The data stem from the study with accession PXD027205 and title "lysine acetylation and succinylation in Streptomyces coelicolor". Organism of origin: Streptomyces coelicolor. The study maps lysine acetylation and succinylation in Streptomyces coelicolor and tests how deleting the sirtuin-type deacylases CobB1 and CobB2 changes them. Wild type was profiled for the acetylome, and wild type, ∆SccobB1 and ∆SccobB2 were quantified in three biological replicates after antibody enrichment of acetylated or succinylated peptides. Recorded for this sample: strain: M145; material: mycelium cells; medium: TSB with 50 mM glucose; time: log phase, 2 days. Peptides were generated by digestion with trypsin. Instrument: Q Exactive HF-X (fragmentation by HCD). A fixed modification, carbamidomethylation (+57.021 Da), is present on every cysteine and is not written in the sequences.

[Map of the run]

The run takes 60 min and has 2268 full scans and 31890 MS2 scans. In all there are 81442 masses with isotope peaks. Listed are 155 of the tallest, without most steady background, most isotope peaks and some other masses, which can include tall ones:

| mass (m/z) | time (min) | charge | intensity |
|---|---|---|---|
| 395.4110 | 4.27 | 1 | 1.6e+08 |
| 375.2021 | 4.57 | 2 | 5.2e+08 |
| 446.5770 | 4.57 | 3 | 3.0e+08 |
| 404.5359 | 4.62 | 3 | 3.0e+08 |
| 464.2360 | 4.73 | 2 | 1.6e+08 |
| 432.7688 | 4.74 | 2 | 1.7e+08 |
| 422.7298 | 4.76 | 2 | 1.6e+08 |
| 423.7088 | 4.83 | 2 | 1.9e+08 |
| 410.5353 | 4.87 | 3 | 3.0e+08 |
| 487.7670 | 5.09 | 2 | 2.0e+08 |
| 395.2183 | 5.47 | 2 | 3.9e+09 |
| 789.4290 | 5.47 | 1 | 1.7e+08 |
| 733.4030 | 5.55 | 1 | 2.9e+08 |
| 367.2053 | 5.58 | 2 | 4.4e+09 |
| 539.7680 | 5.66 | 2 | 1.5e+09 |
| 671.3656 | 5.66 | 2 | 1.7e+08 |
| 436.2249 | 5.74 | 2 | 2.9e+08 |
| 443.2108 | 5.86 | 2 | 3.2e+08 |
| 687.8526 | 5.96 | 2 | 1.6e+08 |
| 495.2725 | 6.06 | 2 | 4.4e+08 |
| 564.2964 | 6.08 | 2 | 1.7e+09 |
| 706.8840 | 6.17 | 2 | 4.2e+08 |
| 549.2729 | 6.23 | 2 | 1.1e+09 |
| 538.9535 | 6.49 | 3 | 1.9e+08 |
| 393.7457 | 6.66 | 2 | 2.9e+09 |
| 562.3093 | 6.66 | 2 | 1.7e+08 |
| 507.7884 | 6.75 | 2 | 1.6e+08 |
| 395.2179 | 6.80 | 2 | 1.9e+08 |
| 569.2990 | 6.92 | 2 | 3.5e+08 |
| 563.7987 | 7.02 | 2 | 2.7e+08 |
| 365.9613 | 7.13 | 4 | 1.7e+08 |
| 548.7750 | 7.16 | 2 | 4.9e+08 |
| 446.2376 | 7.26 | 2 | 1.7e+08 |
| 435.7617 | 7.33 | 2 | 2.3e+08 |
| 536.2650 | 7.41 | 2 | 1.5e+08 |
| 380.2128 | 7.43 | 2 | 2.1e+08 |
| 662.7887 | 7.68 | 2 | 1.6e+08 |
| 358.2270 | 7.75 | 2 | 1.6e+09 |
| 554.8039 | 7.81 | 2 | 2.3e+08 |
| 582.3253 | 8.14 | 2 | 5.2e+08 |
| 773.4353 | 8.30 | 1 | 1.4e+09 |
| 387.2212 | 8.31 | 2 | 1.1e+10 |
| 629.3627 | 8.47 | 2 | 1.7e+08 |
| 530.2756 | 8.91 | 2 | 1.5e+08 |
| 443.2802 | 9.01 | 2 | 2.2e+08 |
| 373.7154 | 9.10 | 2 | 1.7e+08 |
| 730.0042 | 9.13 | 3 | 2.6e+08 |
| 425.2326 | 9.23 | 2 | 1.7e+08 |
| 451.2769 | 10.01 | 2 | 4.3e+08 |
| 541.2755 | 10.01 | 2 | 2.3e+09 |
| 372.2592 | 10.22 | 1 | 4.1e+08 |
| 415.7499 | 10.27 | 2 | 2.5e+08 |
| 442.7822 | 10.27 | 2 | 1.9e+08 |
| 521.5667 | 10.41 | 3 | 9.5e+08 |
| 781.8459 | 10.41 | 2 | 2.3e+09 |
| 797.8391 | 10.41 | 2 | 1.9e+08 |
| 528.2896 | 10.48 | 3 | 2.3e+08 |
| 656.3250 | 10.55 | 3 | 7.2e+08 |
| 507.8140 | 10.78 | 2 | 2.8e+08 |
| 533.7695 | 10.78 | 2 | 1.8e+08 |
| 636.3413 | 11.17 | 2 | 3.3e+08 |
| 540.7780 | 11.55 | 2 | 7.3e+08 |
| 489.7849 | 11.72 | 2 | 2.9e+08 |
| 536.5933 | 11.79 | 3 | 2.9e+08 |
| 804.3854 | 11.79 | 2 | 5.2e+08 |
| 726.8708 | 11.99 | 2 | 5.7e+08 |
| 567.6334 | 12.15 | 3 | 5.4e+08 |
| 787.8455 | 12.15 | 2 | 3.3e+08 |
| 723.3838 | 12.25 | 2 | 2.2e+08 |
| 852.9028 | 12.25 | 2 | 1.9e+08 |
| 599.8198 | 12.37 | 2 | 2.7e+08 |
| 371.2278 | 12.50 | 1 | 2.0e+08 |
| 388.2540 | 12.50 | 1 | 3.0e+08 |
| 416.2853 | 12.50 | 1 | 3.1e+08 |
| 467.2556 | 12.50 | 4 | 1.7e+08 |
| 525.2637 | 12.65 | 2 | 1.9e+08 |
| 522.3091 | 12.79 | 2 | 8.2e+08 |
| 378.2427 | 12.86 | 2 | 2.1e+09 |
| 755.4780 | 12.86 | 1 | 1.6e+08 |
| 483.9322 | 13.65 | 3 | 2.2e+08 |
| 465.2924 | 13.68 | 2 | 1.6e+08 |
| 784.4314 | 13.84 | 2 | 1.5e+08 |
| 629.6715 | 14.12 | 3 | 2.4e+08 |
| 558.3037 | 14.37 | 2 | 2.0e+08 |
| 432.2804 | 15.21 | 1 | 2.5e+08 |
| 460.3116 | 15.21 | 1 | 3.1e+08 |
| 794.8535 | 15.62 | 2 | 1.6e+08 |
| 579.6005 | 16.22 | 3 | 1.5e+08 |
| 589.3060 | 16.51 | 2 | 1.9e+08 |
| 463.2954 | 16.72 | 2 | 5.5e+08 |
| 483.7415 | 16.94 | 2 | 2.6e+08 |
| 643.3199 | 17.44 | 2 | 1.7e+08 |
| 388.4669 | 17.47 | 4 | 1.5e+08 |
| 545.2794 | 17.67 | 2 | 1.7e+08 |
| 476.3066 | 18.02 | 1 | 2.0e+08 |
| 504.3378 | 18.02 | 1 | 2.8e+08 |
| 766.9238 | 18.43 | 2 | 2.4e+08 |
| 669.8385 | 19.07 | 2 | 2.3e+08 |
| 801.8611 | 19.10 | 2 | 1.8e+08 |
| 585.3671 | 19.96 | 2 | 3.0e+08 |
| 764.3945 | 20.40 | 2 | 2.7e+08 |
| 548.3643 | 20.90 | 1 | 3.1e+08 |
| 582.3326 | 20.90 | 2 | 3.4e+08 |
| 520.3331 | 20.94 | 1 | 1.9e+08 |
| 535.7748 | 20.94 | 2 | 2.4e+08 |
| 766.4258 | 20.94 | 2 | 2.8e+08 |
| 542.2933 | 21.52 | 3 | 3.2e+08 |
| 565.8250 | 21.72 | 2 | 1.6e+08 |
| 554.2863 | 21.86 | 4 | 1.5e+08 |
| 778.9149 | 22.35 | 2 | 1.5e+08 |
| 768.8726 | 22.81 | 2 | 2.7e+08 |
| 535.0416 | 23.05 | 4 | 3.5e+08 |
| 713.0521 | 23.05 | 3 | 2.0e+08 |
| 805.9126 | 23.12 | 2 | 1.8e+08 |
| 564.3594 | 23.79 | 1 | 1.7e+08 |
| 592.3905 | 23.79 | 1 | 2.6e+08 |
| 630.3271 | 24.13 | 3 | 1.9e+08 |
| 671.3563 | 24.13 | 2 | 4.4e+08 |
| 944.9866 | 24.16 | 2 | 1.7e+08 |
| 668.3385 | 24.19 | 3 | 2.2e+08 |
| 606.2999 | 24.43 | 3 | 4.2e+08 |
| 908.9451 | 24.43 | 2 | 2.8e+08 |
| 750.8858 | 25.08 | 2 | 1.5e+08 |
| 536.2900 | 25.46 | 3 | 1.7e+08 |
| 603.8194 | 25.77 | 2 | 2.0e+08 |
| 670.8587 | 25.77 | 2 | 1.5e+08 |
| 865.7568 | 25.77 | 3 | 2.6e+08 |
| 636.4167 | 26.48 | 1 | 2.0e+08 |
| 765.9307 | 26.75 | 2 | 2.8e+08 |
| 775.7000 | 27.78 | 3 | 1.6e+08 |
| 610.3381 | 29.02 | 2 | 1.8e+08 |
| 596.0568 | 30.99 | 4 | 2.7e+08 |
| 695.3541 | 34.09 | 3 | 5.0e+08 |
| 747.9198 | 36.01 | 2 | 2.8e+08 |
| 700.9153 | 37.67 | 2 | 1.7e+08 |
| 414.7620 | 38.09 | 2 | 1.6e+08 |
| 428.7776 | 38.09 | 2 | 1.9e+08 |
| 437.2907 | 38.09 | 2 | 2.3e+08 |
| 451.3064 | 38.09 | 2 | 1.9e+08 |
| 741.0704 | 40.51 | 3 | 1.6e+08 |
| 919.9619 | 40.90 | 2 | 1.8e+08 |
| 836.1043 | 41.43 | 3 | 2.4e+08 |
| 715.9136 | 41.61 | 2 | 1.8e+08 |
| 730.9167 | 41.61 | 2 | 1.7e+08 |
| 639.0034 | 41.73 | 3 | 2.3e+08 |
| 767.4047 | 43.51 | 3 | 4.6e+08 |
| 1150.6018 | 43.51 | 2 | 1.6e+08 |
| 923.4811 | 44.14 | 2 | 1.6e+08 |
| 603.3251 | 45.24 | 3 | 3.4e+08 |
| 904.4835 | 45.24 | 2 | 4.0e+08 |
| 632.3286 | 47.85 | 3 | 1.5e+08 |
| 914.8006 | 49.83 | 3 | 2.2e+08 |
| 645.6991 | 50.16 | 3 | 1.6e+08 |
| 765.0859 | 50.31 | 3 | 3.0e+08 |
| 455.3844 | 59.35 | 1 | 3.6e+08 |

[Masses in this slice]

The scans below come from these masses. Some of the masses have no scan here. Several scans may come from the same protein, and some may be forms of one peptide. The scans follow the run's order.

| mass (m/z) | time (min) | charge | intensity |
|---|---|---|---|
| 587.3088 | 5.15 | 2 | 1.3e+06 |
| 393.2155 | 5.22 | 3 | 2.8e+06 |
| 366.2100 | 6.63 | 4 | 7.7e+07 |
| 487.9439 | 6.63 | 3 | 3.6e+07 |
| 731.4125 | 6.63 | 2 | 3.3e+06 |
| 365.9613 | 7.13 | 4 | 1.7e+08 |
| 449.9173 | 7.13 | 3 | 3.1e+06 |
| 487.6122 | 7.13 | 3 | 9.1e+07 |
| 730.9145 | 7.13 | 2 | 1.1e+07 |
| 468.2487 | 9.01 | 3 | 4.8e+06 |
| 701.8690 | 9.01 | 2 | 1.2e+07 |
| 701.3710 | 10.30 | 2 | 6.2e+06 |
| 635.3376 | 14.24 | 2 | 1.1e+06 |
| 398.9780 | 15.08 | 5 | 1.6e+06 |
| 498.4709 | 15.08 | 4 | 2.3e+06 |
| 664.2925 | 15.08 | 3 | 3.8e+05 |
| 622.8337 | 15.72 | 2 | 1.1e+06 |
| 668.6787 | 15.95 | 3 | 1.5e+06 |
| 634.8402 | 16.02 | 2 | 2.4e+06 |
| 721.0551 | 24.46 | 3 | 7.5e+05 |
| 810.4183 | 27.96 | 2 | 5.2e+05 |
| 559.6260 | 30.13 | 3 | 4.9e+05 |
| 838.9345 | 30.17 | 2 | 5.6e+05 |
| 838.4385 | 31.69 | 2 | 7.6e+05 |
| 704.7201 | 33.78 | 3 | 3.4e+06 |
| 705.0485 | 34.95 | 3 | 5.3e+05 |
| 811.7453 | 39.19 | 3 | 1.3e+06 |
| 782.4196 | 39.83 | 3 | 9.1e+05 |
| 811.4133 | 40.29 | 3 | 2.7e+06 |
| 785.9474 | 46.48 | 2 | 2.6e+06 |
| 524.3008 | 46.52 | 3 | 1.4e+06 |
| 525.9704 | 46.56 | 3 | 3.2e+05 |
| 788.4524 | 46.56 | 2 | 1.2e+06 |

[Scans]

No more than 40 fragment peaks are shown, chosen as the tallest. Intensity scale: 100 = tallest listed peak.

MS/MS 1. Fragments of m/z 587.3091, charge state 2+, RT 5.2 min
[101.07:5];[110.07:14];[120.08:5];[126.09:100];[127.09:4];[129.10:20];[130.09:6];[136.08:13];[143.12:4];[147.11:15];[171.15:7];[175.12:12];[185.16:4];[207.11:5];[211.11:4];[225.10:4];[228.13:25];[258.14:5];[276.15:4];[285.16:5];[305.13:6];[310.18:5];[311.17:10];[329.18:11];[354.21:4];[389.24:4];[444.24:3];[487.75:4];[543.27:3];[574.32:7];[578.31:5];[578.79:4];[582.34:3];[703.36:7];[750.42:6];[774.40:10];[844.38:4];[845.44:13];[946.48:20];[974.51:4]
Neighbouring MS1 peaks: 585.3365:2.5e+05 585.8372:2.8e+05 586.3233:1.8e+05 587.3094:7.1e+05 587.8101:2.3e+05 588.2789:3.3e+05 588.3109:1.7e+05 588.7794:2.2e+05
Proposed sequence: GK(+42.01)TAAEGQIEK
Reliability: 99%
Labelled peaks:
y1	147.11
y2	276.15
y3	389.24
y5	574.32
y6	703.36
y7	774.40
y8	845.44
y9	946.48
b2	228.13
b3	329.18
y1-H2O	129.10
y1-NH3	130.09
y2-H2O	258.14
b2-NH3	211.11
b3-H2O	311.17
precursor-H2O++	578.31
precursor-NH3++	578.79
imm(Q)	101.07
imm(K(ac)-NH3)	126.09
imm(K(ac))	143.12

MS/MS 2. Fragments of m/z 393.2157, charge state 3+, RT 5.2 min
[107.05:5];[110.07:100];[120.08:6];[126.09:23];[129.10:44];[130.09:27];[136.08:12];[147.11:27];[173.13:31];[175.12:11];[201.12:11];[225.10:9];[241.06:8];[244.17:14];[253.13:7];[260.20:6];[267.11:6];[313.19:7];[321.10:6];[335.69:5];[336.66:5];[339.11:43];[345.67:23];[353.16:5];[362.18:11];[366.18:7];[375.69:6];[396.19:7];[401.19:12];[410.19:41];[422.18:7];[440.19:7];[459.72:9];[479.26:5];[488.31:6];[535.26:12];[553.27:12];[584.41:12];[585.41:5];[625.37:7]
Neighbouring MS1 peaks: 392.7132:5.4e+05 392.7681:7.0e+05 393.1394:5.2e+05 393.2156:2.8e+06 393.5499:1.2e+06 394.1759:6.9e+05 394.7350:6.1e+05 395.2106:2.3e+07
Proposed sequence: HSGASLHEVIK
Reliability: 99%
Labelled peaks:
y1	147.11
y2	260.20
y4	488.31
y5	625.37
y5++	313.19
b2	225.10
b4	353.16
b5	440.19
b6	553.27
b7++	345.67
b8++	410.19
b9++	459.72
y1-H2O	129.10
y1-NH3	130.09
b5-H2O	422.18
b6-H2O	535.26
b7-H2O++	336.66
b8-H2O++	401.19
int SL-CO	173.13
int SL	201.12
int HE	267.11
int HEV	366.18
int LHEV	479.26
imm(H)	110.07

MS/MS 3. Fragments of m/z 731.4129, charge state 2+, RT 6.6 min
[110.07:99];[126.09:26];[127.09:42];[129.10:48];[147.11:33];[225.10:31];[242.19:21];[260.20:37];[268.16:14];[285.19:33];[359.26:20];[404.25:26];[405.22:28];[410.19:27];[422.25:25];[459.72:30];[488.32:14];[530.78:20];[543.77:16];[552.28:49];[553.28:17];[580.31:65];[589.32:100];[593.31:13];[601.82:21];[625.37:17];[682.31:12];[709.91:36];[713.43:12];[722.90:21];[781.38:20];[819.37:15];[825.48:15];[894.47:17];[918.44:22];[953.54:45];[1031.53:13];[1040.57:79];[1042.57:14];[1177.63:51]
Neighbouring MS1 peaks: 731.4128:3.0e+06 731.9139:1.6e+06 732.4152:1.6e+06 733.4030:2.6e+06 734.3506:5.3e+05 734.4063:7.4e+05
Compared with scan 2, this peptide measures about 284.19 Da heavier. Shared peaks include scan 2's y1, y2 and y5. Shifted by that mass, divided by the ion's charge: that scan's b8++ to 552.28 (b10++ here), b9++ to 601.82 (b11++ here).
Proposed sequence: LK(+43.01)HSGASLHEVIK
Reliability: 85%
Labelled peaks:
y1	147.11
y2	260.20
y3	359.26
y5	625.37
y7	825.48
y9	953.54
y10	1040.57
y11	1177.63
y11++	589.32
b2	285.19
b3	422.25
b10++	552.28
b11++	601.82
y1-H2O	129.10
y2-H2O	242.19
y11-H2O++	580.31
b2-NH3	268.16
b3-NH3	405.22
b10-NH3++	543.77
b11-NH3++	593.31
precursor-NH3++	722.90
int HS	225.10
imm(H)	110.07

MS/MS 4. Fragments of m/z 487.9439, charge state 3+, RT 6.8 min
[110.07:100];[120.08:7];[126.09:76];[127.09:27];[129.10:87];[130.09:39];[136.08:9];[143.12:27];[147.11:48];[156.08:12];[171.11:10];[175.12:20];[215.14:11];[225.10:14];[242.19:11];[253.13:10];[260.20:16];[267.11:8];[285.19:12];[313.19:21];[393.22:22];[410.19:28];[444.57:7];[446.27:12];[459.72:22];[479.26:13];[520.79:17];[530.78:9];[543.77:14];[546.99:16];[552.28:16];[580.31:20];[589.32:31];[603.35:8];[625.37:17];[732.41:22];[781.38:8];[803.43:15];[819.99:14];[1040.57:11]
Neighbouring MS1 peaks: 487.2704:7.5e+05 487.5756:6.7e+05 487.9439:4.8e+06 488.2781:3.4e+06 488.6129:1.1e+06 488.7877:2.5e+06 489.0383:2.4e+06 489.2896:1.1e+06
The same neutral mass as scan 3, at another charge and at about the same time. Shared peaks include that scan's b2, b10++, y1, y2, y5, y10 and y11++.
Proposed sequence: LK(+43.01)HSGASLHEVIK
Reliability: 85%
Labelled peaks:
y1	147.11
y2	260.20
y5	625.37
y5++	313.19
y10	1040.57
y10++	520.79
y11++	589.32
y11+++	393.22
b2	285.19
b10++	552.28
y1-H2O	129.10
y1-NH3	130.09
y2-H2O	242.19
y11-H2O++	580.31
b10-NH3++	543.77
int HS	225.10
int HE	267.11
int LHEV	479.26
imm(H)	110.07

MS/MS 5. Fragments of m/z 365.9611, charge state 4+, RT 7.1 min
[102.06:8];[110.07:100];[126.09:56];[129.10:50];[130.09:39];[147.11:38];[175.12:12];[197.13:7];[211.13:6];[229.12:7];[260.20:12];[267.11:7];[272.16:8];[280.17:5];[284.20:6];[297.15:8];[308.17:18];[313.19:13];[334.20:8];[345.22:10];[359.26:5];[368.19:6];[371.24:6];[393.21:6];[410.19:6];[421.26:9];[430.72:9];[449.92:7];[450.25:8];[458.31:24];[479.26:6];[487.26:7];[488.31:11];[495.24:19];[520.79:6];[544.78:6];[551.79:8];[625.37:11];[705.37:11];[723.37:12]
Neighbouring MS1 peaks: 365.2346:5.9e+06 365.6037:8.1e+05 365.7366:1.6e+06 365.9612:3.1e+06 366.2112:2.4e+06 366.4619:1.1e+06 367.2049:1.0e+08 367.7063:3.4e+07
Against scan 4, the neutral mass is about 0.99 Da lighter. Recurring here: that scan's y1, y2, y5, y5++, y10++ and y11+++. Moved by the same mass, divided by the ion's charge: that scan's b2 to 284.20, b10++ to 551.79.
Proposed sequence: LK(+42.01)HSGASLHEVIK
Reliability: 98%
Labelled peaks:
y1	147.11
y2	260.20
y3	359.26
y4	488.31
y5	625.37
y5++	313.19
y10++	520.79
y11+++	393.21
y12+++	449.92
b2	284.20
b3	421.26
b3++	211.13
b7	723.37
b9++	487.26
b10++	551.79
b10+++	368.19
y1-H2O	129.10
y1-NH3	130.09
b7-H2O	705.37
int EV	229.12
int HE	267.11
int ASL	272.16
int K(+42.01)H-CO	280.17
int K(+42.01)H	308.17
int LHEV	479.26
imm(E)	102.06
imm(H)	110.07
imm(K(ac)-NH3)	126.09
y12+++ isotope	450.25

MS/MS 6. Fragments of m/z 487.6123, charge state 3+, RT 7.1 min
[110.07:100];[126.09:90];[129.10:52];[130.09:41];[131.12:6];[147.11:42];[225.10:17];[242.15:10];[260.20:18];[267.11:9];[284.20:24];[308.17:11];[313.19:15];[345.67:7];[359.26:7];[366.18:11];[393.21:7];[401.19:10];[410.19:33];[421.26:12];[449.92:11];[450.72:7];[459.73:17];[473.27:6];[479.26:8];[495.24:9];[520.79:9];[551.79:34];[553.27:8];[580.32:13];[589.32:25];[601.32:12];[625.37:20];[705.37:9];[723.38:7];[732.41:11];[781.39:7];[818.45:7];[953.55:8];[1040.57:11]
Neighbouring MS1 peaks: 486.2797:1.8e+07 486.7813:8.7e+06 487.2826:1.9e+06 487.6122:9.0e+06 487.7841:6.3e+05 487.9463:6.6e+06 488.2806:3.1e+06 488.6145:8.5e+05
Same neutral mass as scan 5, in a different charge state and at about the same time. Recurring here: scan 5's y1, y2, y3, y5, y5++, y10++, y11+++ and y12+++.
Proposed sequence: LK(+42.01)HSGASLHEVIK
Reliability: 99%
Labelled peaks:
y1	147.11
y2	260.20
y3	359.26
y5	625.37
y5++	313.19
y9	953.55
y10	1040.57
y10++	520.79
y11++	589.32
y11+++	393.21
y12+++	449.92
b2	284.20
b3	421.26
b7	723.38
b10++	551.79
b11++	601.32
y1-H2O	129.10
y1-NH3	130.09
y11-H2O++	580.32
b7-H2O	705.37
b8-H2O	818.45
int HS	225.10
int HE	267.11
int K(+42.01)H	308.17
int HEV	366.18
int LHEV	479.26
imm(H)	110.07
imm(K(ac)-NH3)	126.09

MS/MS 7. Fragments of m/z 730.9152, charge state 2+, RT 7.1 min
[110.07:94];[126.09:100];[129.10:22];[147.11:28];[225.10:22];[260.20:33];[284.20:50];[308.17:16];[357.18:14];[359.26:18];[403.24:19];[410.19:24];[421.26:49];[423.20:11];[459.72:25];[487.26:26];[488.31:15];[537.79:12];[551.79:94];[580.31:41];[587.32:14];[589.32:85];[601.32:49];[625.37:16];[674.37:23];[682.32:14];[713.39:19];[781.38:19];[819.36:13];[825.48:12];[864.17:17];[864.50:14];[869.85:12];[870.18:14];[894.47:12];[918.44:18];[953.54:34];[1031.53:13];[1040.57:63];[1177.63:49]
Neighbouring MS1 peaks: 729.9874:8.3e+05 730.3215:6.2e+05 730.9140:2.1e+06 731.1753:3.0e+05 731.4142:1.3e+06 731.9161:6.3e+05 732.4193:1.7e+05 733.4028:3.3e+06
The same neutral mass as scan 5, at another charge and at about the same time. The peaks in common include scan 5's b3, b9++, b10++, y1, y2, y3, y4 and y5.
Proposed sequence: LK(+42.01)HSGASLHEVIK
Reliability: 99%
Labelled peaks:
y1	147.11
y2	260.20
y3	359.26
y4	488.31
y5	625.37
y7	825.48
y9	953.54
y10	1040.57
y11	1177.63
y11++	589.32
y12++	674.37
b2	284.20
b3	421.26
b9++	487.26
b10++	551.79
b11++	601.32
y1-H2O	129.10
y11-H2O++	580.31
b3-H2O	403.24
int HS	225.10
int K(+42.01)H	308.17
imm(H)	110.07
imm(K(ac)-NH3)	126.09

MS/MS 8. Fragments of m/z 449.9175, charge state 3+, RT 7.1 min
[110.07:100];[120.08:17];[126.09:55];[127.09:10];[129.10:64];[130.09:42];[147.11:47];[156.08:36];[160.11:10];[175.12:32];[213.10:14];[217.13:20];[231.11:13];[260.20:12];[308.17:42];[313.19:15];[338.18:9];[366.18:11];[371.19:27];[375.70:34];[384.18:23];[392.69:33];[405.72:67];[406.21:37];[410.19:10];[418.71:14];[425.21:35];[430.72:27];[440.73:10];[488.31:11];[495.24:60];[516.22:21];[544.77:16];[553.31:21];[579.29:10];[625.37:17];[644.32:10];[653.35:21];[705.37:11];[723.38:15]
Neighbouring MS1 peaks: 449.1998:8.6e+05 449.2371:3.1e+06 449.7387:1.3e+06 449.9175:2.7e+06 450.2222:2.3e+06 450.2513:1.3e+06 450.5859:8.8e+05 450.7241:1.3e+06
Relative to scan 6, this peptide measures about 113.08 Da lighter. The two peak together, so the shorter may have broken off the longer in the ion source. Recurring here: that scan's y1, y2, y5 and y5++. Shifted by that mass, divided by the ion's charge: scan 6's b3 to 308.17 (b2 here), b10++ to 495.24 (b9++ here), b11++ to 544.77 (b10++ here).
Proposed sequence: K(+42.01)HSGASLHEVIK
Reliability: 99%
Labelled peaks:
y1	147.11
y2	260.20
y4	488.31
y5	625.37
y5++	313.19
b2	308.17
b7	723.38
b8++	430.72
b9++	495.24
b10++	544.77
y1-H2O	129.10
y1-NH3	130.09
b7-H2O	705.37
int SLH	338.18
int HEV	366.18
imm(H)	110.07
imm(K(ac)-NH3)	126.09

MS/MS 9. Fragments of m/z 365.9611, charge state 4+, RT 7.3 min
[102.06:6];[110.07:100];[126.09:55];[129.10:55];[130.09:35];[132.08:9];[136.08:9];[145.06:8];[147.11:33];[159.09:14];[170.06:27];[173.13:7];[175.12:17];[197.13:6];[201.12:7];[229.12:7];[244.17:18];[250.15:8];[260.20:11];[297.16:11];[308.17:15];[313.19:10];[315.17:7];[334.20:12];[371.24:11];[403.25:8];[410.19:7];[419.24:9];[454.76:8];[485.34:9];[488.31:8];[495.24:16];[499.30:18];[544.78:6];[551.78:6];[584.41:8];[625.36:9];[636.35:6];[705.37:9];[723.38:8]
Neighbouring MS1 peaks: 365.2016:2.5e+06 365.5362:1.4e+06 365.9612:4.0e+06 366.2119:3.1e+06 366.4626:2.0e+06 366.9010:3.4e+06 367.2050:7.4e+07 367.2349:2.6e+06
Same precursor as scan 5 and at about the same time. Recurring here: that scan's b7, b10++, y1, y2, y4, y5 and y5++.
Proposed sequence: LK(+42.01)HSGASLHEVIK
Reliability: 99%
Labelled peaks:
y1	147.11
y2	260.20
y4	488.31
y5	625.36
y5++	313.19
b6	636.35
b7	723.38
b10++	551.78
y1-H2O	129.10
y1-NH3	130.09
b3-H2O	403.25
b7-H2O	705.37
imm(E)	102.06
imm(H)	110.07
imm(K(ac)-NH3)	126.09

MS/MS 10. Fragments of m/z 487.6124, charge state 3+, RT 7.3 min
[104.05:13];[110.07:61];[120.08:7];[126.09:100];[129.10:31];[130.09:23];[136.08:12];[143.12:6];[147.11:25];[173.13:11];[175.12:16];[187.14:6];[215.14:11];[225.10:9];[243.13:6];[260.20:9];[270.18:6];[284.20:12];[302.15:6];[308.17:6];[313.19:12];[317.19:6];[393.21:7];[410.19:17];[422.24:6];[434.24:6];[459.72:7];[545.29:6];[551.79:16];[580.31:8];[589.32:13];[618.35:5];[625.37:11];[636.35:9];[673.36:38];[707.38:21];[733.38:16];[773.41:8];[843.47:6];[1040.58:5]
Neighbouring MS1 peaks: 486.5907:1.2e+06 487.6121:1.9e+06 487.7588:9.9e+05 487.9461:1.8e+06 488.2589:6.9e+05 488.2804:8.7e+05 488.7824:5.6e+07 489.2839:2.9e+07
Same neutral mass as scan 5, at another charge and at about the same time. The peaks in common include that scan's b2, b10++, y1, y2, y5, y5++ and y11+++.
Proposed sequence: LK(+42.01)HSGASLHEVIK
Reliability: 99%
Labelled peaks:
y1	147.11
y2	260.20
y5	625.37
y5++	313.19
y10	1040.58
y11++	589.32
y11+++	393.21
b2	284.20
b6	636.35
b10++	551.79
y1-H2O	129.10
y1-NH3	130.09
y11-H2O++	580.31
imm(H)	110.07
imm(K(ac)-NH3)	126.09
imm(K(ac))	143.12

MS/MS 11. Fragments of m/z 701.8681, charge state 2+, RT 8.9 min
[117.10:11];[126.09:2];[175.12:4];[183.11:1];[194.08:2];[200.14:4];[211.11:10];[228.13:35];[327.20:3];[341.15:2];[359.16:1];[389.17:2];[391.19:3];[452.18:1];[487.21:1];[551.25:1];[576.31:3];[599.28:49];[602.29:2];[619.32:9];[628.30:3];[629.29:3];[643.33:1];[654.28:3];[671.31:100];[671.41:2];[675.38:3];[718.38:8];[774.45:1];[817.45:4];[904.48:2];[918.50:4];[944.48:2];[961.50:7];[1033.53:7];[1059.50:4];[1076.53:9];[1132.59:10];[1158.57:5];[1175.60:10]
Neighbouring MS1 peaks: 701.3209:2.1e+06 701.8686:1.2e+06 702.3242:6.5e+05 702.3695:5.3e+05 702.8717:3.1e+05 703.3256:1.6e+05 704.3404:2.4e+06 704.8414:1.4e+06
Proposed sequence: VQVDGSVVGK(+43.01)SER
Reliability: 90%
Labelled peaks:
y1	175.12
y3	391.19
y5	619.32
y6	718.38
y7	817.45
y8	904.48
y9	961.50
y10	1076.53
y11	1175.60
b2	228.13
b3	327.20
y5-NH3	602.29
y9-NH3	944.48
y10-NH3	1059.50
y11-NH3	1158.57
y12-H2O++	643.33
b2-NH3	211.11
a2	200.14
int VDGS	359.16

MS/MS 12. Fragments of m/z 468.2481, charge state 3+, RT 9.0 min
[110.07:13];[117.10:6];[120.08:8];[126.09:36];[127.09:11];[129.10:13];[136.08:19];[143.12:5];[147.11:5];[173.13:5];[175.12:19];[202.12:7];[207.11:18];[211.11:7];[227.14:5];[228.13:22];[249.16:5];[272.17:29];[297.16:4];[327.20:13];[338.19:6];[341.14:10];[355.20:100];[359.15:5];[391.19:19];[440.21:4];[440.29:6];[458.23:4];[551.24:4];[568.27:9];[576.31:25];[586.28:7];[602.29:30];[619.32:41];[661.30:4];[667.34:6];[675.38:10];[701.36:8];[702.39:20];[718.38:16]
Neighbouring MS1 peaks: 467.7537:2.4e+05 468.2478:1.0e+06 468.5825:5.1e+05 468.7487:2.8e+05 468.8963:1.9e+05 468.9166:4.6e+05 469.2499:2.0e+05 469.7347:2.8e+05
The same neutral mass as scan 11, in a different charge state and at about the same time. Shared peaks include scan 11's b2, b3, y1, y3, y5 and y6.
Proposed sequence: VQVDGSVVGK(+43.01)SER
Reliability: 90%
Labelled peaks:
y1	175.12
y3	391.19
y5	619.32
y6	718.38
b2	228.13
b3	327.20
b6	586.28
y5-NH3	602.29
y6-NH3	701.36
b2-NH3	211.11
b6-H2O	568.27
b7-H2O	667.34
int VDGS	359.15

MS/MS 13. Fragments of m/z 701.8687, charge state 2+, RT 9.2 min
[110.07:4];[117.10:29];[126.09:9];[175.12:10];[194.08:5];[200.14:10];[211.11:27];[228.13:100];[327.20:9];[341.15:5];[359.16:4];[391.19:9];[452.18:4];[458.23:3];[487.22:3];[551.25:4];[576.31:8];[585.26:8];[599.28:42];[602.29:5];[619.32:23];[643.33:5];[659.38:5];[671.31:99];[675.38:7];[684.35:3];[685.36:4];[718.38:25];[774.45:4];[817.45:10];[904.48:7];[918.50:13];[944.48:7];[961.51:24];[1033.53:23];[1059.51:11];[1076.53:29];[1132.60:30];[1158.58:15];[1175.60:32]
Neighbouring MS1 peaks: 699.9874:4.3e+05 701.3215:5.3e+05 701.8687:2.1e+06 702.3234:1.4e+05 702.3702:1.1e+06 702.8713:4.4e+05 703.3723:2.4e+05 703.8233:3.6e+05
Same neutral mass as scan 12, in a different charge state and at about the same time. Shared peaks include scan 12's b2, b3, y1, y3, y5 and y6.
Proposed sequence: VQVDGSVVGK(+43.01)SER
Reliability: 90%
Labelled peaks:
y1	175.12
y3	391.19
y5	619.32
y6	718.38
y7	817.45
y8	904.48
y9	961.51
y10	1076.53
y11	1175.60
b2	228.13
b3	327.20
y5-NH3	602.29
y9-NH3	944.48
y10-NH3	1059.51
y11-NH3	1158.58
y12-H2O++	643.33
b2-NH3	211.11
a2	200.14
int VDGS	359.16

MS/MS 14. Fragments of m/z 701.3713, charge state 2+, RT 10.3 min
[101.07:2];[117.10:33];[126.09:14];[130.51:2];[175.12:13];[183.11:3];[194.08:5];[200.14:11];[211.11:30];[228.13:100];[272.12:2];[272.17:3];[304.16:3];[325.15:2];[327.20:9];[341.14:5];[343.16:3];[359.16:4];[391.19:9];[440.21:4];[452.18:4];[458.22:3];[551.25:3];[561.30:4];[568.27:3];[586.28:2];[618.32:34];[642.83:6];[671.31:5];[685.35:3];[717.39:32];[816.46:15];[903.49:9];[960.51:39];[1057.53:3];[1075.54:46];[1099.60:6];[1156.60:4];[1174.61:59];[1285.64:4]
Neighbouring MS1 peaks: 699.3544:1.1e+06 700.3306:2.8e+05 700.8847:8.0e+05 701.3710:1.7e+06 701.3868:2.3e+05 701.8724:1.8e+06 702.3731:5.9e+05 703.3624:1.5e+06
Compared with scan 11, this peptide measures about 0.99 Da lighter. The peaks in common include scan 11's b2, b3, y1 and y3. Shifted by that mass: that scan's y5 to 618.32, y6 to 717.39, y7 to 816.46, y8 to 903.49, y9 to 960.51.
Proposed sequence: VQVDGSVVGK(+42.01)SER
Reliability: 99%
Labelled peaks:
y1	175.12
y2	304.16
y3	391.19
y4	561.30
y5	618.32
y6	717.39
y7	816.46
y8	903.49
y9	960.51
y10	1075.54
y11	1174.61
b2	228.13
b3	327.20
b6	586.28
b7	685.35
y10-H2O	1057.53
y11-H2O	1156.60
y12-NH3	1285.64
y12-H2O++	642.83
b2-NH3	211.11
b6-H2O	568.27
a2	200.14
int VDG	272.12
int QVD	343.16
int VDGS	359.16
imm(Q)	101.07
imm(K(ac)-NH3)	126.09

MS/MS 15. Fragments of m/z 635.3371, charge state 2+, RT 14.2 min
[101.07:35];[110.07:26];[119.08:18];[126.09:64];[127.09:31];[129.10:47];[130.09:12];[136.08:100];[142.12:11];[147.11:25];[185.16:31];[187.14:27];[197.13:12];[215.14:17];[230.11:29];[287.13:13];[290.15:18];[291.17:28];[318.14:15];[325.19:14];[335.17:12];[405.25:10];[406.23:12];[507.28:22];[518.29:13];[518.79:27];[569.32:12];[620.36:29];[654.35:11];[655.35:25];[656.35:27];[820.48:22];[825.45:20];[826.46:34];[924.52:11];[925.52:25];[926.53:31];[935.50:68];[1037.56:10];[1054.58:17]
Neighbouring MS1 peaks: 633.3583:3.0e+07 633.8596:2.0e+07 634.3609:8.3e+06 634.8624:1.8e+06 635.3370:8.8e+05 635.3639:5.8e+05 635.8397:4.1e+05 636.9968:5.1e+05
Proposed sequence: YK(+42.01)DSILTSATK picked at isotope +1
Reliability: 90%
Labelled peaks:
y1	147.11
y4	406.23
y5	507.28
y6	620.36
y8	820.48
y9	935.50
y1-H2O	129.10
y1-NH3	130.09
imm(K(ac)-NH3)	126.09
imm(Y)	136.08

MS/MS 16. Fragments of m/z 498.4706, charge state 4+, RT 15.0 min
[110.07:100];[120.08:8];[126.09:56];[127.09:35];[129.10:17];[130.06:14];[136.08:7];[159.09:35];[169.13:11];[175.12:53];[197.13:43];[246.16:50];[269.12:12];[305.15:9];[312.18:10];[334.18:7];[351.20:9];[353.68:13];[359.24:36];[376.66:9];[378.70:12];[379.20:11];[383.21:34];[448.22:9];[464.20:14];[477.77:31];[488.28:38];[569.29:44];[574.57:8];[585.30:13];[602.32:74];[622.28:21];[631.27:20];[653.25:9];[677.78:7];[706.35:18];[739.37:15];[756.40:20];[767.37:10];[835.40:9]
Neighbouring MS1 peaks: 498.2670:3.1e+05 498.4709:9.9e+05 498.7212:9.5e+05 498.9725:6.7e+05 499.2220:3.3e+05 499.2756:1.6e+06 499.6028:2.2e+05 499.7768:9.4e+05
Proposed sequence: VK(+42.01)DDHDMSWEHWAHR
Reliability: 98%
Labelled peaks:
y1	175.12
y2	312.18
y3	383.21
y4	569.29
y5	706.35
y5++	353.68
y6	835.40
y13+++	574.57
y14+++	631.27
b6++	376.66
imm(H)	110.07
imm(K(ac)-NH3)	126.09
imm(W)	159.09

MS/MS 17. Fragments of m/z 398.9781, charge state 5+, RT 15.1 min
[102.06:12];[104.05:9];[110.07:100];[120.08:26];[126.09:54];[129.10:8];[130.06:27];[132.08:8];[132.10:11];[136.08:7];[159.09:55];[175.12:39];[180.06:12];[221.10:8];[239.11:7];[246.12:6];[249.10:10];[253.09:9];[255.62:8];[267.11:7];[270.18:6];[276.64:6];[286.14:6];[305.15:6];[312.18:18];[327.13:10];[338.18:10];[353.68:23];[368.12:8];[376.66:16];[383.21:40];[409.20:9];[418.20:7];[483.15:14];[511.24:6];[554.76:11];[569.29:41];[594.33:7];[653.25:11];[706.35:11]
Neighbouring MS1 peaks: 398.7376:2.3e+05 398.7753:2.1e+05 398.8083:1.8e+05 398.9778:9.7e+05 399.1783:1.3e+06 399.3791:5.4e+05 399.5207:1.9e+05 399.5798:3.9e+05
Same neutral mass as scan 16, at another charge and at about the same time. The peaks in common include scan 16's b6++, y1, y2, y3, y4, y5 and y5++.
Proposed sequence: VK(+42.01)DDHDMSWEHWAHR
Reliability: 98%
Labelled peaks:
y1	175.12
y2	312.18
y3	383.21
y4	569.29
y5	706.35
y5++	353.68
y6++	418.20
y7++	511.24
y8++	554.76
b2	270.18
b6++	376.66
y4-NH3++	276.64
y6-H2O++	409.20
int EH-CO	239.11
int EH-H2O	249.10
int DH	253.09
int EH	267.11
int K(+42.01)D	286.14
int DDH	368.12
int DDHD	483.15
imm(E)	102.06
imm(M)	104.05
imm(H)	110.07
imm(K(ac)-NH3)	126.09
imm(W)	159.09

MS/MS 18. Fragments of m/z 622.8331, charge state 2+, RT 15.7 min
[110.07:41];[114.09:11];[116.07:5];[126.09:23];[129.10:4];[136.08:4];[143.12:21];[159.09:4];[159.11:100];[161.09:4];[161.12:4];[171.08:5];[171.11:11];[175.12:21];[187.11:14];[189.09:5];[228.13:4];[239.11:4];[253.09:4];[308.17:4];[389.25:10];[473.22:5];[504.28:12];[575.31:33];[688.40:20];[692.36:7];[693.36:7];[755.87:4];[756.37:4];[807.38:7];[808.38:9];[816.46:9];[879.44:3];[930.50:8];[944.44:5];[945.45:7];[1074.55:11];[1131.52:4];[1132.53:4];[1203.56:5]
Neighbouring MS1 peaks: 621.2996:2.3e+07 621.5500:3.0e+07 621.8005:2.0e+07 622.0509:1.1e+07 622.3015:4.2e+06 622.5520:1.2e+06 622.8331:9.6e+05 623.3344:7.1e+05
Proposed sequence: GLGSNQIASLER
Reliability: 99%
Labelled peaks:
y1	175.12
y4	504.28
y5	575.31
y6	688.40
y7	816.46
y8	930.50
y10	1074.55
b2	171.11
b3	228.13
a2	143.12

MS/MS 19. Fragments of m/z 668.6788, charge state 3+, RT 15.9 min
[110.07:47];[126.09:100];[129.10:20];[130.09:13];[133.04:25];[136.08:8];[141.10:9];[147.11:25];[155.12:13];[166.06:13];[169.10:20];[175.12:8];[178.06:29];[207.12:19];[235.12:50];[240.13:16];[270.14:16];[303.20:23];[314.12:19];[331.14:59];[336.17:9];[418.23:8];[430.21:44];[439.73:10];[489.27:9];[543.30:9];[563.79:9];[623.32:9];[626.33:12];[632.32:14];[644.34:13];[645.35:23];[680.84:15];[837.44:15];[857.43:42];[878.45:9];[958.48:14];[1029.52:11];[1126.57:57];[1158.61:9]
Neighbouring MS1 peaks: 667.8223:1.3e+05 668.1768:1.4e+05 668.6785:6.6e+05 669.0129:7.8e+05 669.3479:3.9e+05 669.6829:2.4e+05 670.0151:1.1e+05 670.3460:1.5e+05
Proposed sequence: CK(+42.01)VLTPHPATPDGVADGVK
Reliability: 98%
Labelled peaks:
y1	147.11
y3	303.20
y4	418.23
y5	489.27
y7	645.35
y9	857.43
y10	958.48
y11	1029.52
y12	1126.57
y12++	563.79
y13++	632.32
y14++	680.84
y17++	837.44
b2	331.14
b3	430.21
b4	543.30
b5	644.34
b7	878.45
b7++	439.73
y1-H2O	129.10
y1-NH3	130.09
y13-H2O++	623.32
b2-NH3	314.12
b5-H2O	626.33
a1	133.04
int PA-CO	141.10
int PA	169.10
int PH-CO	207.12
int PH	235.12
int PAT	270.14
int TPH	336.17
imm(H)	110.07
imm(K(ac)-NH3)	126.09

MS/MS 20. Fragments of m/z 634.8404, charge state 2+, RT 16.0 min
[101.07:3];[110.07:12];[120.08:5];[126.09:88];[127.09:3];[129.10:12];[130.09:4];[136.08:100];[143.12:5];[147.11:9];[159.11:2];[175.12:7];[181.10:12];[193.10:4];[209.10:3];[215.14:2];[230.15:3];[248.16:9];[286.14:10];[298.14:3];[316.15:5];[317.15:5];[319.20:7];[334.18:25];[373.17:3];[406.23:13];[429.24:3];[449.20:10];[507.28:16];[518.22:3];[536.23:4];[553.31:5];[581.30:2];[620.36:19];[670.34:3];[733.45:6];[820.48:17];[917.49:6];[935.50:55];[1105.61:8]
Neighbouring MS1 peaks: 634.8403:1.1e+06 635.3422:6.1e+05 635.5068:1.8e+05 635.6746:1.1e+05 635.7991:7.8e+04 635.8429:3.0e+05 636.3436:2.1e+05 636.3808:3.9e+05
Proposed sequence: YK(+42.01)DSILTSATK
Reliability: 99%
Labelled peaks:
y1	147.11
y2	248.16
y3	319.20
y4	406.23
y5	507.28
y6	620.36
y7	733.45
y8	820.48
y9	935.50
y10	1105.61
y10++	553.31
b2	334.18
b3	449.20
b4	536.23
y1-H2O	129.10
y1-NH3	130.09
y2-H2O	230.15
y9-H2O	917.49
b2-NH3	317.15
b4-H2O	518.22
int LT	215.14
int K(+42.01)D	286.14
int DSI-H2O	298.14
int DSI	316.15
int K(+42.01)DS	373.17
int DSIL	429.24
imm(K(ac)-NH3)	126.09
imm(Y)	136.08
imm(K(ac))	143.12

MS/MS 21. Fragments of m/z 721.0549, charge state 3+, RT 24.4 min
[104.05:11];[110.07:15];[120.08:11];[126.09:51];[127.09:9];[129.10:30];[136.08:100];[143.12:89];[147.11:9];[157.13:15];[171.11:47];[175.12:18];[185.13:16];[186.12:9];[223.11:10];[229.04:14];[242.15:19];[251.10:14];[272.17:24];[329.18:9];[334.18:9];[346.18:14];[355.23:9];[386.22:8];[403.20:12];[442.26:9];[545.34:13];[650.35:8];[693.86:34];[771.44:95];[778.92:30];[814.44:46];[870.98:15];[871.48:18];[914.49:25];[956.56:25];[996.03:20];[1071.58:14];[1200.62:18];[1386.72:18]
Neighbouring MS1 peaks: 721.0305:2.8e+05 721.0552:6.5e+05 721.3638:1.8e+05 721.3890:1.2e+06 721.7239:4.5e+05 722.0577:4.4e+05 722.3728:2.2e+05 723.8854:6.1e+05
Proposed sequence: AVYSLAK(+42.01)SVEDGKPETGIVR
Reliability: 99%
Labelled peaks:
y1	175.12
y5	545.34
y7	771.44
y7++	386.22
y9	956.56
y10	1071.58
y11	1200.62
y12++	650.35
y13	1386.72
y13++	693.86
y14++	778.92
y15++	814.44
y16++	870.98
y17++	914.49
y18++	996.03
b2	171.11
b3	334.18
y6-NH3++	329.18
b4-H2O	403.20
a2	143.12
int LA-CO	157.13
int LA	185.13
int GK	186.12
int YS-CO	223.11
int AK(+42.01)	242.15
int YS	251.10
int LAK(+42.01)	355.23
int SLAK(+42.01)	442.26
imm(K(ac)-NH3)	126.09
imm(Y)	136.08
y16++ isotope	871.48

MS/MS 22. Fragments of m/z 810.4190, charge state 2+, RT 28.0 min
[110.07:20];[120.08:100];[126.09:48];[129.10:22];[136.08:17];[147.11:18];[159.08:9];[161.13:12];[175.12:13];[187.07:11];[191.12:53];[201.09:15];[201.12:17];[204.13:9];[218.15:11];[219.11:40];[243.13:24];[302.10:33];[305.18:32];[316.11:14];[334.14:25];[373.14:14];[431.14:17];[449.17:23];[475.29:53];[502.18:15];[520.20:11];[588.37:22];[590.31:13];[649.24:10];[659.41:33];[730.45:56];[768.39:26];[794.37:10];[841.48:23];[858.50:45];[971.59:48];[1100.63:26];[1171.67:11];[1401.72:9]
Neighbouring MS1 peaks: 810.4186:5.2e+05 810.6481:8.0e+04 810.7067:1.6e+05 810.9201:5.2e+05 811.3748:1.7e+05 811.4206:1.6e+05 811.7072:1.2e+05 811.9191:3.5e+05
Proposed sequence: FADDAELQAAIK(+42.01)SAK
Reliability: 99%
Labelled peaks:
y1	147.11
y2	218.15
y3	305.18
y4	475.29
y5	588.37
y6	659.41
y7	730.45
y8	858.50
y9	971.59
y10	1100.63
y11	1171.67
y13	1401.72
b2	219.11
b3	334.14
b4	449.17
b5	520.20
b6	649.24
y1-H2O	129.10
y2-NH3	201.12
y8-NH3	841.48
a2	191.12
int SA	159.08
int AD	187.07
int AE	201.09
int EL	243.13
int ADD	302.10
int DAE	316.11
int ADDA	373.14
int DDAE	431.14
imm(F)	120.08
imm(K(ac)-NH3)	126.09

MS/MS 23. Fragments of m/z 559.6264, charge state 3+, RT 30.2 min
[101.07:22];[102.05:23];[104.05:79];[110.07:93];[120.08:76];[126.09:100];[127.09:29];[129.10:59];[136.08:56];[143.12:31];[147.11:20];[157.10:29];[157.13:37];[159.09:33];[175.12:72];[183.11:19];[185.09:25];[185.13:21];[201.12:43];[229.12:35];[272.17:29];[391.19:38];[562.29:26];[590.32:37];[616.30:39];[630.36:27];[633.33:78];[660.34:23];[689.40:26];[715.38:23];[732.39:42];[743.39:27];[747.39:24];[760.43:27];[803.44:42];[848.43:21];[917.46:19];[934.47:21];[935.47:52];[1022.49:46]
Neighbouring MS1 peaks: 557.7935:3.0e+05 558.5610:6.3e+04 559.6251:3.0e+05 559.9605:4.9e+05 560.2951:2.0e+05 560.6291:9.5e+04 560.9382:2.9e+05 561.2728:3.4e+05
Proposed sequence: LDVGTSGLMAVAK(+43.01)SER
Reliability: 90%
Labelled peaks:
y1	175.12
y3	391.19
y4	562.29
y5	633.33
y6	732.39
y7	803.44
y8	934.47
b2	229.12
b8	743.39
y5-NH3	616.30
y6-NH3	715.38
a2	201.12
imm(E)	102.05
imm(M)	104.05

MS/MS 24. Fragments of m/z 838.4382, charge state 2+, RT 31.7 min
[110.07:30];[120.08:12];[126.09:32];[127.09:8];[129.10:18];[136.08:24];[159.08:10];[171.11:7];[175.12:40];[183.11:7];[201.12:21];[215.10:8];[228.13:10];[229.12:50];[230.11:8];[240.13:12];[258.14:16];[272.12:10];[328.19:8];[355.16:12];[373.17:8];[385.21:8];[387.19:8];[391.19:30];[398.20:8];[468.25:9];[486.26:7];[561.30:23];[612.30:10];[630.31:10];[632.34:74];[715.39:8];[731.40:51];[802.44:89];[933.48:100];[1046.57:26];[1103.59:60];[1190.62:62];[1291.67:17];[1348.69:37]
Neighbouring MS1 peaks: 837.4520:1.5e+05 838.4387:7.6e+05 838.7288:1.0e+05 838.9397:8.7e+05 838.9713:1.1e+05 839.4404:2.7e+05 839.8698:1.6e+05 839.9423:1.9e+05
Compared with scan 23, the neutral mass is about 1.00 Da lighter. Shared peaks include that scan's b2, y1 and y3. Shifted by that mass: that scan's y4 to 561.30, y5 to 632.34, y6 to 731.40, y7 to 802.44, y8 to 933.48.
Proposed sequence: LDVGTSGLMAVAK(+42.01)SER
Reliability: 99%
Labelled peaks:
y1	175.12
y3	391.19
y4	561.30
y5	632.34
y6	731.40
y7	802.44
y8	933.48
y9	1046.57
y10	1103.59
y11	1190.62
y12	1291.67
y13	1348.69
b2	229.12
b3	328.19
b4	385.21
b5	486.26
b7	630.31
b5-H2O	468.25
b7-H2O	612.30
a2	201.12
int GT	159.08
int GL	171.11
int DV	215.10
int K(+42.01)S-H2O	240.13
int K(+42.01)S	258.14
int DVG	272.12
int DVGT	373.17
int K(+42.01)SE	387.19
imm(K(ac)-NH3)	126.09

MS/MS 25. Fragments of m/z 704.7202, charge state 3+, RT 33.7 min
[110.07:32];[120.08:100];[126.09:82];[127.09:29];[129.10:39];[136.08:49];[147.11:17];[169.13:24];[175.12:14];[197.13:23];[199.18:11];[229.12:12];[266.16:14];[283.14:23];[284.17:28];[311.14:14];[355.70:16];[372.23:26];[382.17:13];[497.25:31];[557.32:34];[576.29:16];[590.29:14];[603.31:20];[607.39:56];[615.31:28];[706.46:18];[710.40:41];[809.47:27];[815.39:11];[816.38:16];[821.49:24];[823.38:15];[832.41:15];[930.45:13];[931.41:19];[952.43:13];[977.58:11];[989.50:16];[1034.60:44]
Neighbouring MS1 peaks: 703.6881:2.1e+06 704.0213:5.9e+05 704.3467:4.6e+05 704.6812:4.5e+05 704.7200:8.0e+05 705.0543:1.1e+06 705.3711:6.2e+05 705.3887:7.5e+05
Proposed sequence: unidentified

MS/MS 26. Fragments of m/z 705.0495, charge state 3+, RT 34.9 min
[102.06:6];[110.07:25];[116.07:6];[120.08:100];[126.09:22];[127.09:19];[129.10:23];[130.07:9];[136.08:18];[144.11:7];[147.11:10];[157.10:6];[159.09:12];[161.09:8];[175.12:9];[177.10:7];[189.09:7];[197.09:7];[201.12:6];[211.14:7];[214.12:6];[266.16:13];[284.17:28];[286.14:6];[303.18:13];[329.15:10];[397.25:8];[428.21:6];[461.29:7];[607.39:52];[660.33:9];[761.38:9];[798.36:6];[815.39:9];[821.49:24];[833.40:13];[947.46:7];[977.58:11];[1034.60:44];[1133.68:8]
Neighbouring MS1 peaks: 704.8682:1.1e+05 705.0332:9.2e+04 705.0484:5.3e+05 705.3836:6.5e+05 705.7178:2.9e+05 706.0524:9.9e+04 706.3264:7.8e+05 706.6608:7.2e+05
Proposed sequence: STK(+42.01)TN(+0.98)TVGFVGGVDVPLIHK picked at isotope +1
Reliability: 90%
Labelled peaks:
y1	147.11
y2	284.17
y3	397.25
y5	607.39
y7	821.49
y9	977.58
y10	1034.60
y11	1133.68
b2	189.09
y1-H2O	129.10
y2-H2O	266.16
a2	161.09
int VG	157.10
int TV	201.12
int PL	211.14
int VGG	214.12
int GGVD	329.15
imm(H)	110.07
imm(F)	120.08
imm(K(ac)-NH3)	126.09

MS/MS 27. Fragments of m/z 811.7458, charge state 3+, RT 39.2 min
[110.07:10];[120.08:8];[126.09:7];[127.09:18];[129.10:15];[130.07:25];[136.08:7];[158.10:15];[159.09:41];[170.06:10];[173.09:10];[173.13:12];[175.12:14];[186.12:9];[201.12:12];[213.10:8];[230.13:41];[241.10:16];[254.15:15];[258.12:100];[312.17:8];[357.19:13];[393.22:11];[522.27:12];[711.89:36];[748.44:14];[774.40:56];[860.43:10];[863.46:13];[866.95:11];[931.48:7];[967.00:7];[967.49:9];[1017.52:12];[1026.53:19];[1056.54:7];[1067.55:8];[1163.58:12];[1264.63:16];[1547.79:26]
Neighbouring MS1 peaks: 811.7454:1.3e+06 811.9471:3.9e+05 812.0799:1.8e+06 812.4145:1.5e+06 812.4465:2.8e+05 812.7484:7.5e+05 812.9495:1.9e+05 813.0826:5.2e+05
Proposed sequence: no confident match

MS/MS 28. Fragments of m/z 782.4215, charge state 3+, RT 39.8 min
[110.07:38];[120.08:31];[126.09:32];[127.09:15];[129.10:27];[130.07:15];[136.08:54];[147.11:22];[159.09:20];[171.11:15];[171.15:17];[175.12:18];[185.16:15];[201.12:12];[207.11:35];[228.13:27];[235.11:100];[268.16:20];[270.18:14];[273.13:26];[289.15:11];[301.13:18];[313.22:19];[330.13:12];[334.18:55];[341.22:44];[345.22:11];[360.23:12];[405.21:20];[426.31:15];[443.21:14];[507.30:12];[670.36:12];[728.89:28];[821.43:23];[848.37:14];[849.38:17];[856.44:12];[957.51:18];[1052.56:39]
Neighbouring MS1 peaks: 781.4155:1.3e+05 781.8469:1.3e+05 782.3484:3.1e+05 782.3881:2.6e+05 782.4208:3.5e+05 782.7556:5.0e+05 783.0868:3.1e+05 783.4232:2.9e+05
Proposed sequence: YAVVASLGGAPK(+42.01)HPVWYFNVK
Reliability: 99%
Labelled peaks:
y1	147.11
y3	360.23
y4	507.30
y5	670.36
y6	856.44
y8	1052.56
y11++	728.89
y14++	821.43
b2	235.11
b3	334.18
y1-H2O	129.10
a2	207.11
int AV	171.11
int SL	201.12
int LGG	228.13
int PK(+42.01)	268.16
int AVV	270.18
int AVVA	341.22
imm(H)	110.07
imm(F)	120.08
imm(K(ac)-NH3)	126.09
imm(Y)	136.08
imm(W)	159.09

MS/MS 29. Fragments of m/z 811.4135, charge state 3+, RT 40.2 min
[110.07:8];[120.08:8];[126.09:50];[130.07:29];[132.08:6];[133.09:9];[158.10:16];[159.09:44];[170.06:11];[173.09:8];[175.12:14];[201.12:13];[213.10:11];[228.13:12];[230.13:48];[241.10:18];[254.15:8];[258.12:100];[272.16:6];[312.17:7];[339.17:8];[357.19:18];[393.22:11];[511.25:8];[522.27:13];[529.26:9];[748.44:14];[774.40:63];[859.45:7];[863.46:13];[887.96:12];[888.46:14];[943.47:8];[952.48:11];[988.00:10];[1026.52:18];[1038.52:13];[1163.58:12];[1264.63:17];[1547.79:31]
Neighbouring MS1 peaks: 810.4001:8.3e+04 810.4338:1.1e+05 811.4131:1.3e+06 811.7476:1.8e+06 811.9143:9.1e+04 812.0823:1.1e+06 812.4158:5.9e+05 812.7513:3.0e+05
Proposed sequence: WAVTAEGK(+42.01)PSVTHYDLIEAFR
Reliability: 99%
Labelled peaks:
y1	175.12
y3	393.22
y4	522.27
y6	748.44
y7	863.46
y8	1026.52
y9	1163.58
y10	1264.63
y13	1547.79
y13++	774.40
y14++	859.45
y15++	887.96
y16++	952.48
y17++	988.00
y18++	1038.52
b2	258.12
y16-H2O++	943.47
a2	230.13
int TA	173.09
int VT	201.12
int GK(+42.01)	228.13
int AVT-H2O	254.15
int AVT	272.16
imm(H)	110.07
imm(F)	120.08
imm(K(ac)-NH3)	126.09
imm(W)	159.09
y15++ isotope	888.46

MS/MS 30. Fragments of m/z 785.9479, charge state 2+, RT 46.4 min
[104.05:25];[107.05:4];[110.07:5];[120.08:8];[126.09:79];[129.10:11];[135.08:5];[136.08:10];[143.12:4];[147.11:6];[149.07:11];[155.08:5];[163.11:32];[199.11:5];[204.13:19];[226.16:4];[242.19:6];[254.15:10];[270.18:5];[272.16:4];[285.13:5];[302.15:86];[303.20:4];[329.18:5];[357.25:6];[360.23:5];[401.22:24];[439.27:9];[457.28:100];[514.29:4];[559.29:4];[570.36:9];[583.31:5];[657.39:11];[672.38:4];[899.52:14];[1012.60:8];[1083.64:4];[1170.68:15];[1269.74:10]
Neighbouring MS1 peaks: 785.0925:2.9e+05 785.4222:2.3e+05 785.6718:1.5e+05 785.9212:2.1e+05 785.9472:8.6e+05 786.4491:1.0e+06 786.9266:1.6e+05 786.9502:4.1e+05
Proposed sequence: MK(+42.01)VSALLESLPGVGK
Reliability: 99%
Labelled peaks:
y1	147.11
y2	204.13
y3	303.20
y4	360.23
y5	457.28
y6	570.36
y7	657.39
y9	899.52
y10	1012.60
y11	1083.64
y12	1170.68
y13	1269.74
b2	302.15
b3	401.22
b5	559.29
b6	672.38
y1-H2O	129.10
b2-NH3	285.13
int PG	155.08
int K(+42.01)V-CO	242.19
int PGV	254.15
int K(+42.01)V	270.18
int SAL	272.16
imm(M)	104.05
imm(K(ac)-NH3)	126.09
imm(K(ac))	143.12

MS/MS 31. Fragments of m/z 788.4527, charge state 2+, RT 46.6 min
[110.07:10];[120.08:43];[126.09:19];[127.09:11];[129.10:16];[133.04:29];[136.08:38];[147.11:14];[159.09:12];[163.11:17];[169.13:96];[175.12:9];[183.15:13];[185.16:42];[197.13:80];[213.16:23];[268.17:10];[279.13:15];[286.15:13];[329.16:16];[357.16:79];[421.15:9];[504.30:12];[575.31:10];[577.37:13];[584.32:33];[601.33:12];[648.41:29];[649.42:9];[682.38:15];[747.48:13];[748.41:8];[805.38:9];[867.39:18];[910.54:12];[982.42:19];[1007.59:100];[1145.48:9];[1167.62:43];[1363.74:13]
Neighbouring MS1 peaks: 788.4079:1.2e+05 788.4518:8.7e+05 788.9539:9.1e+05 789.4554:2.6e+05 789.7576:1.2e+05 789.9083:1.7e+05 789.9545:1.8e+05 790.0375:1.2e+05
Proposed sequence: IVPVCPYVAK(+42.01)FLK
Reliability: 99%
Labelled peaks:
y1	147.11
y4	577.37
y5	648.41
y6	747.48
y7	910.54
y8	1007.59
y8++	504.30
y9	1167.62
y9++	584.32
y11	1363.74
y11++	682.38
b2	213.16
y1-H2O	129.10
a2	185.16
int VP-CO	169.13
int VP	197.13
int PVC	357.16
int CPY	421.15
int PYVAK(+42.01)	601.33
int PYVAK(+42.01)F	748.41
imm(F)	120.08
imm(K(ac)-NH3)	126.09
imm(C(cam))	133.04
imm(Y)	136.08

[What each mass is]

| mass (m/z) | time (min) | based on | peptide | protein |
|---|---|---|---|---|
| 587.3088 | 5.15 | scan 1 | GK(+42.01)TAAEGQIEK | Lipoprotein (Q9AK41) |
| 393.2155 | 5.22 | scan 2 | HSGASLHEVIK | sihF |
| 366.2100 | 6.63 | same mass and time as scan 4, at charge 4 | LK(+43.01)HSGASLHEVIK | sihF |
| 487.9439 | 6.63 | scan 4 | LK(+43.01)HSGASLHEVIK | sihF |
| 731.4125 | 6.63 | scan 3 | LK(+43.01)HSGASLHEVIK | sihF |
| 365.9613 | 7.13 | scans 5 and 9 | LK(+42.01)HSGASLHEVIK | sihF |
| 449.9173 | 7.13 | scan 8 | K(+42.01)HSGASLHEVIK | sihF |
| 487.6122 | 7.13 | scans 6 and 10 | LK(+42.01)HSGASLHEVIK | sihF |
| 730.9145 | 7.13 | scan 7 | LK(+42.01)HSGASLHEVIK | sihF |
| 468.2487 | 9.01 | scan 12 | VQVDGSVVGK(+43.01)SER | Pseudouridine synthase (Q9S2X8) |
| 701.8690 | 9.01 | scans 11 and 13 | VQVDGSVVGK(+43.01)SER | Pseudouridine synthase (Q9S2X8) |
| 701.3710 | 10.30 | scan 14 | VQVDGSVVGK(+42.01)SER | Pseudouridine synthase (Q9S2X8) |
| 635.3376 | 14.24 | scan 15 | YK(+42.01)DSILTSATK picked at isotope +1 | Lipoprotein (Q9AK41) |
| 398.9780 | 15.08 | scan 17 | VK(+42.01)DDHDMSWEHWAHR | ppgK |
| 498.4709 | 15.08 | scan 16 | VK(+42.01)DDHDMSWEHWAHR | ppgK |
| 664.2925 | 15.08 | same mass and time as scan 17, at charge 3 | VK(+42.01)DDHDMSWEHWAHR | ppgK |
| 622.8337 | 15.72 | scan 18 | GLGSNQIASLER | sihF |
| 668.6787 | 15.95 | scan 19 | CK(+42.01)VLTPHPATPDGVADGVK | ppgK |
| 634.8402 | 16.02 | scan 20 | YK(+42.01)DSILTSATK | Lipoprotein (Q9AK41) |
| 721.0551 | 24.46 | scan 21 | AVYSLAK(+42.01)SVEDGKPETGIVR | Lipoprotein (Q9AK41) |
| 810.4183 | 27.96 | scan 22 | FADDAELQAAIK(+42.01)SAK | Lipoprotein (Q9AK41) |
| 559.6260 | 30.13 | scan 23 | LDVGTSGLMAVAK(+43.01)SER | Pseudouridine synthase (Q9S2X8) |
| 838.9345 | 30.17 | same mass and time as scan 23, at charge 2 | LDVGTSGLMAVAK(+43.01)SER | Pseudouridine synthase (Q9S2X8) |
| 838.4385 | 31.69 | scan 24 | LDVGTSGLMAVAK(+42.01)SER | Pseudouridine synthase (Q9S2X8) |
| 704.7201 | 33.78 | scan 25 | not assigned | - |
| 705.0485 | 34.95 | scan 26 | STK(+42.01)TN(+0.98)TVGFVGGVDVPLIHK picked at isotope +1 | Lipoprotein (Q9AK41) |
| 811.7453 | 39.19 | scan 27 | not assigned | - |
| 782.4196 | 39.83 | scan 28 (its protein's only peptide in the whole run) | YAVVASLGGAPK(+42.01)HPVWYFNVK | Nitroreductase family deazaflavin-dependent oxidoreductase (Q7AKR5) (rests on one peptide) |
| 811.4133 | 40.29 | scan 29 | WAVTAEGK(+42.01)PSVTHYDLIEAFR | Pseudouridine synthase (Q9S2X8) |
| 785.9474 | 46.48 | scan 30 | MK(+42.01)VSALLESLPGVGK | sihF |
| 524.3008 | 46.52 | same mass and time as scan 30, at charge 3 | MK(+42.01)VSALLESLPGVGK | sihF |
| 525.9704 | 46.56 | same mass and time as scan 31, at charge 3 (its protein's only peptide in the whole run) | IVPVCPYVAK(+42.01)FLK | N-acetyltransferase domain-containing protein (Q9AJZ8) (rests on one peptide) |
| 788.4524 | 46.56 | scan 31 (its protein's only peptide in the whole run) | IVPVCPYVAK(+42.01)FLK | N-acetyltransferase domain-containing protein (Q9AJZ8) (rests on one peptide) |

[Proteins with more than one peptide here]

- Scans 1, 15, 20, 21, 22 and 26: 5 peptides of Lipoprotein (SCO4885, Q9AK41). These scans cover residues 160-179, 217-227, 270-280, 285-304 and 321-335 of its 348 residues.
- Scans 2, 3, 4, 5, 6, 7, 8, 9, 10, 18 and 30: 5 peptides of Integration host factor (sihF, Q9KXR9). These scans cover residues 32-44, 55-69 and 89-100 of its 107 residues.
- Scans 11, 12, 13, 14, 23, 24 and 29: 3 peptides of Pseudouridine synthase (SCO2073, Q9S2X8). These scans cover residues 45-57, 142-157 and 204-224 of its 314 residues.
- Scans 16, 17 and 19: 2 peptides of Polyphosphate glucokinase (ppgK, Q9ADE8). These scans cover residues 30-48 and 171-185 of its 246 residues.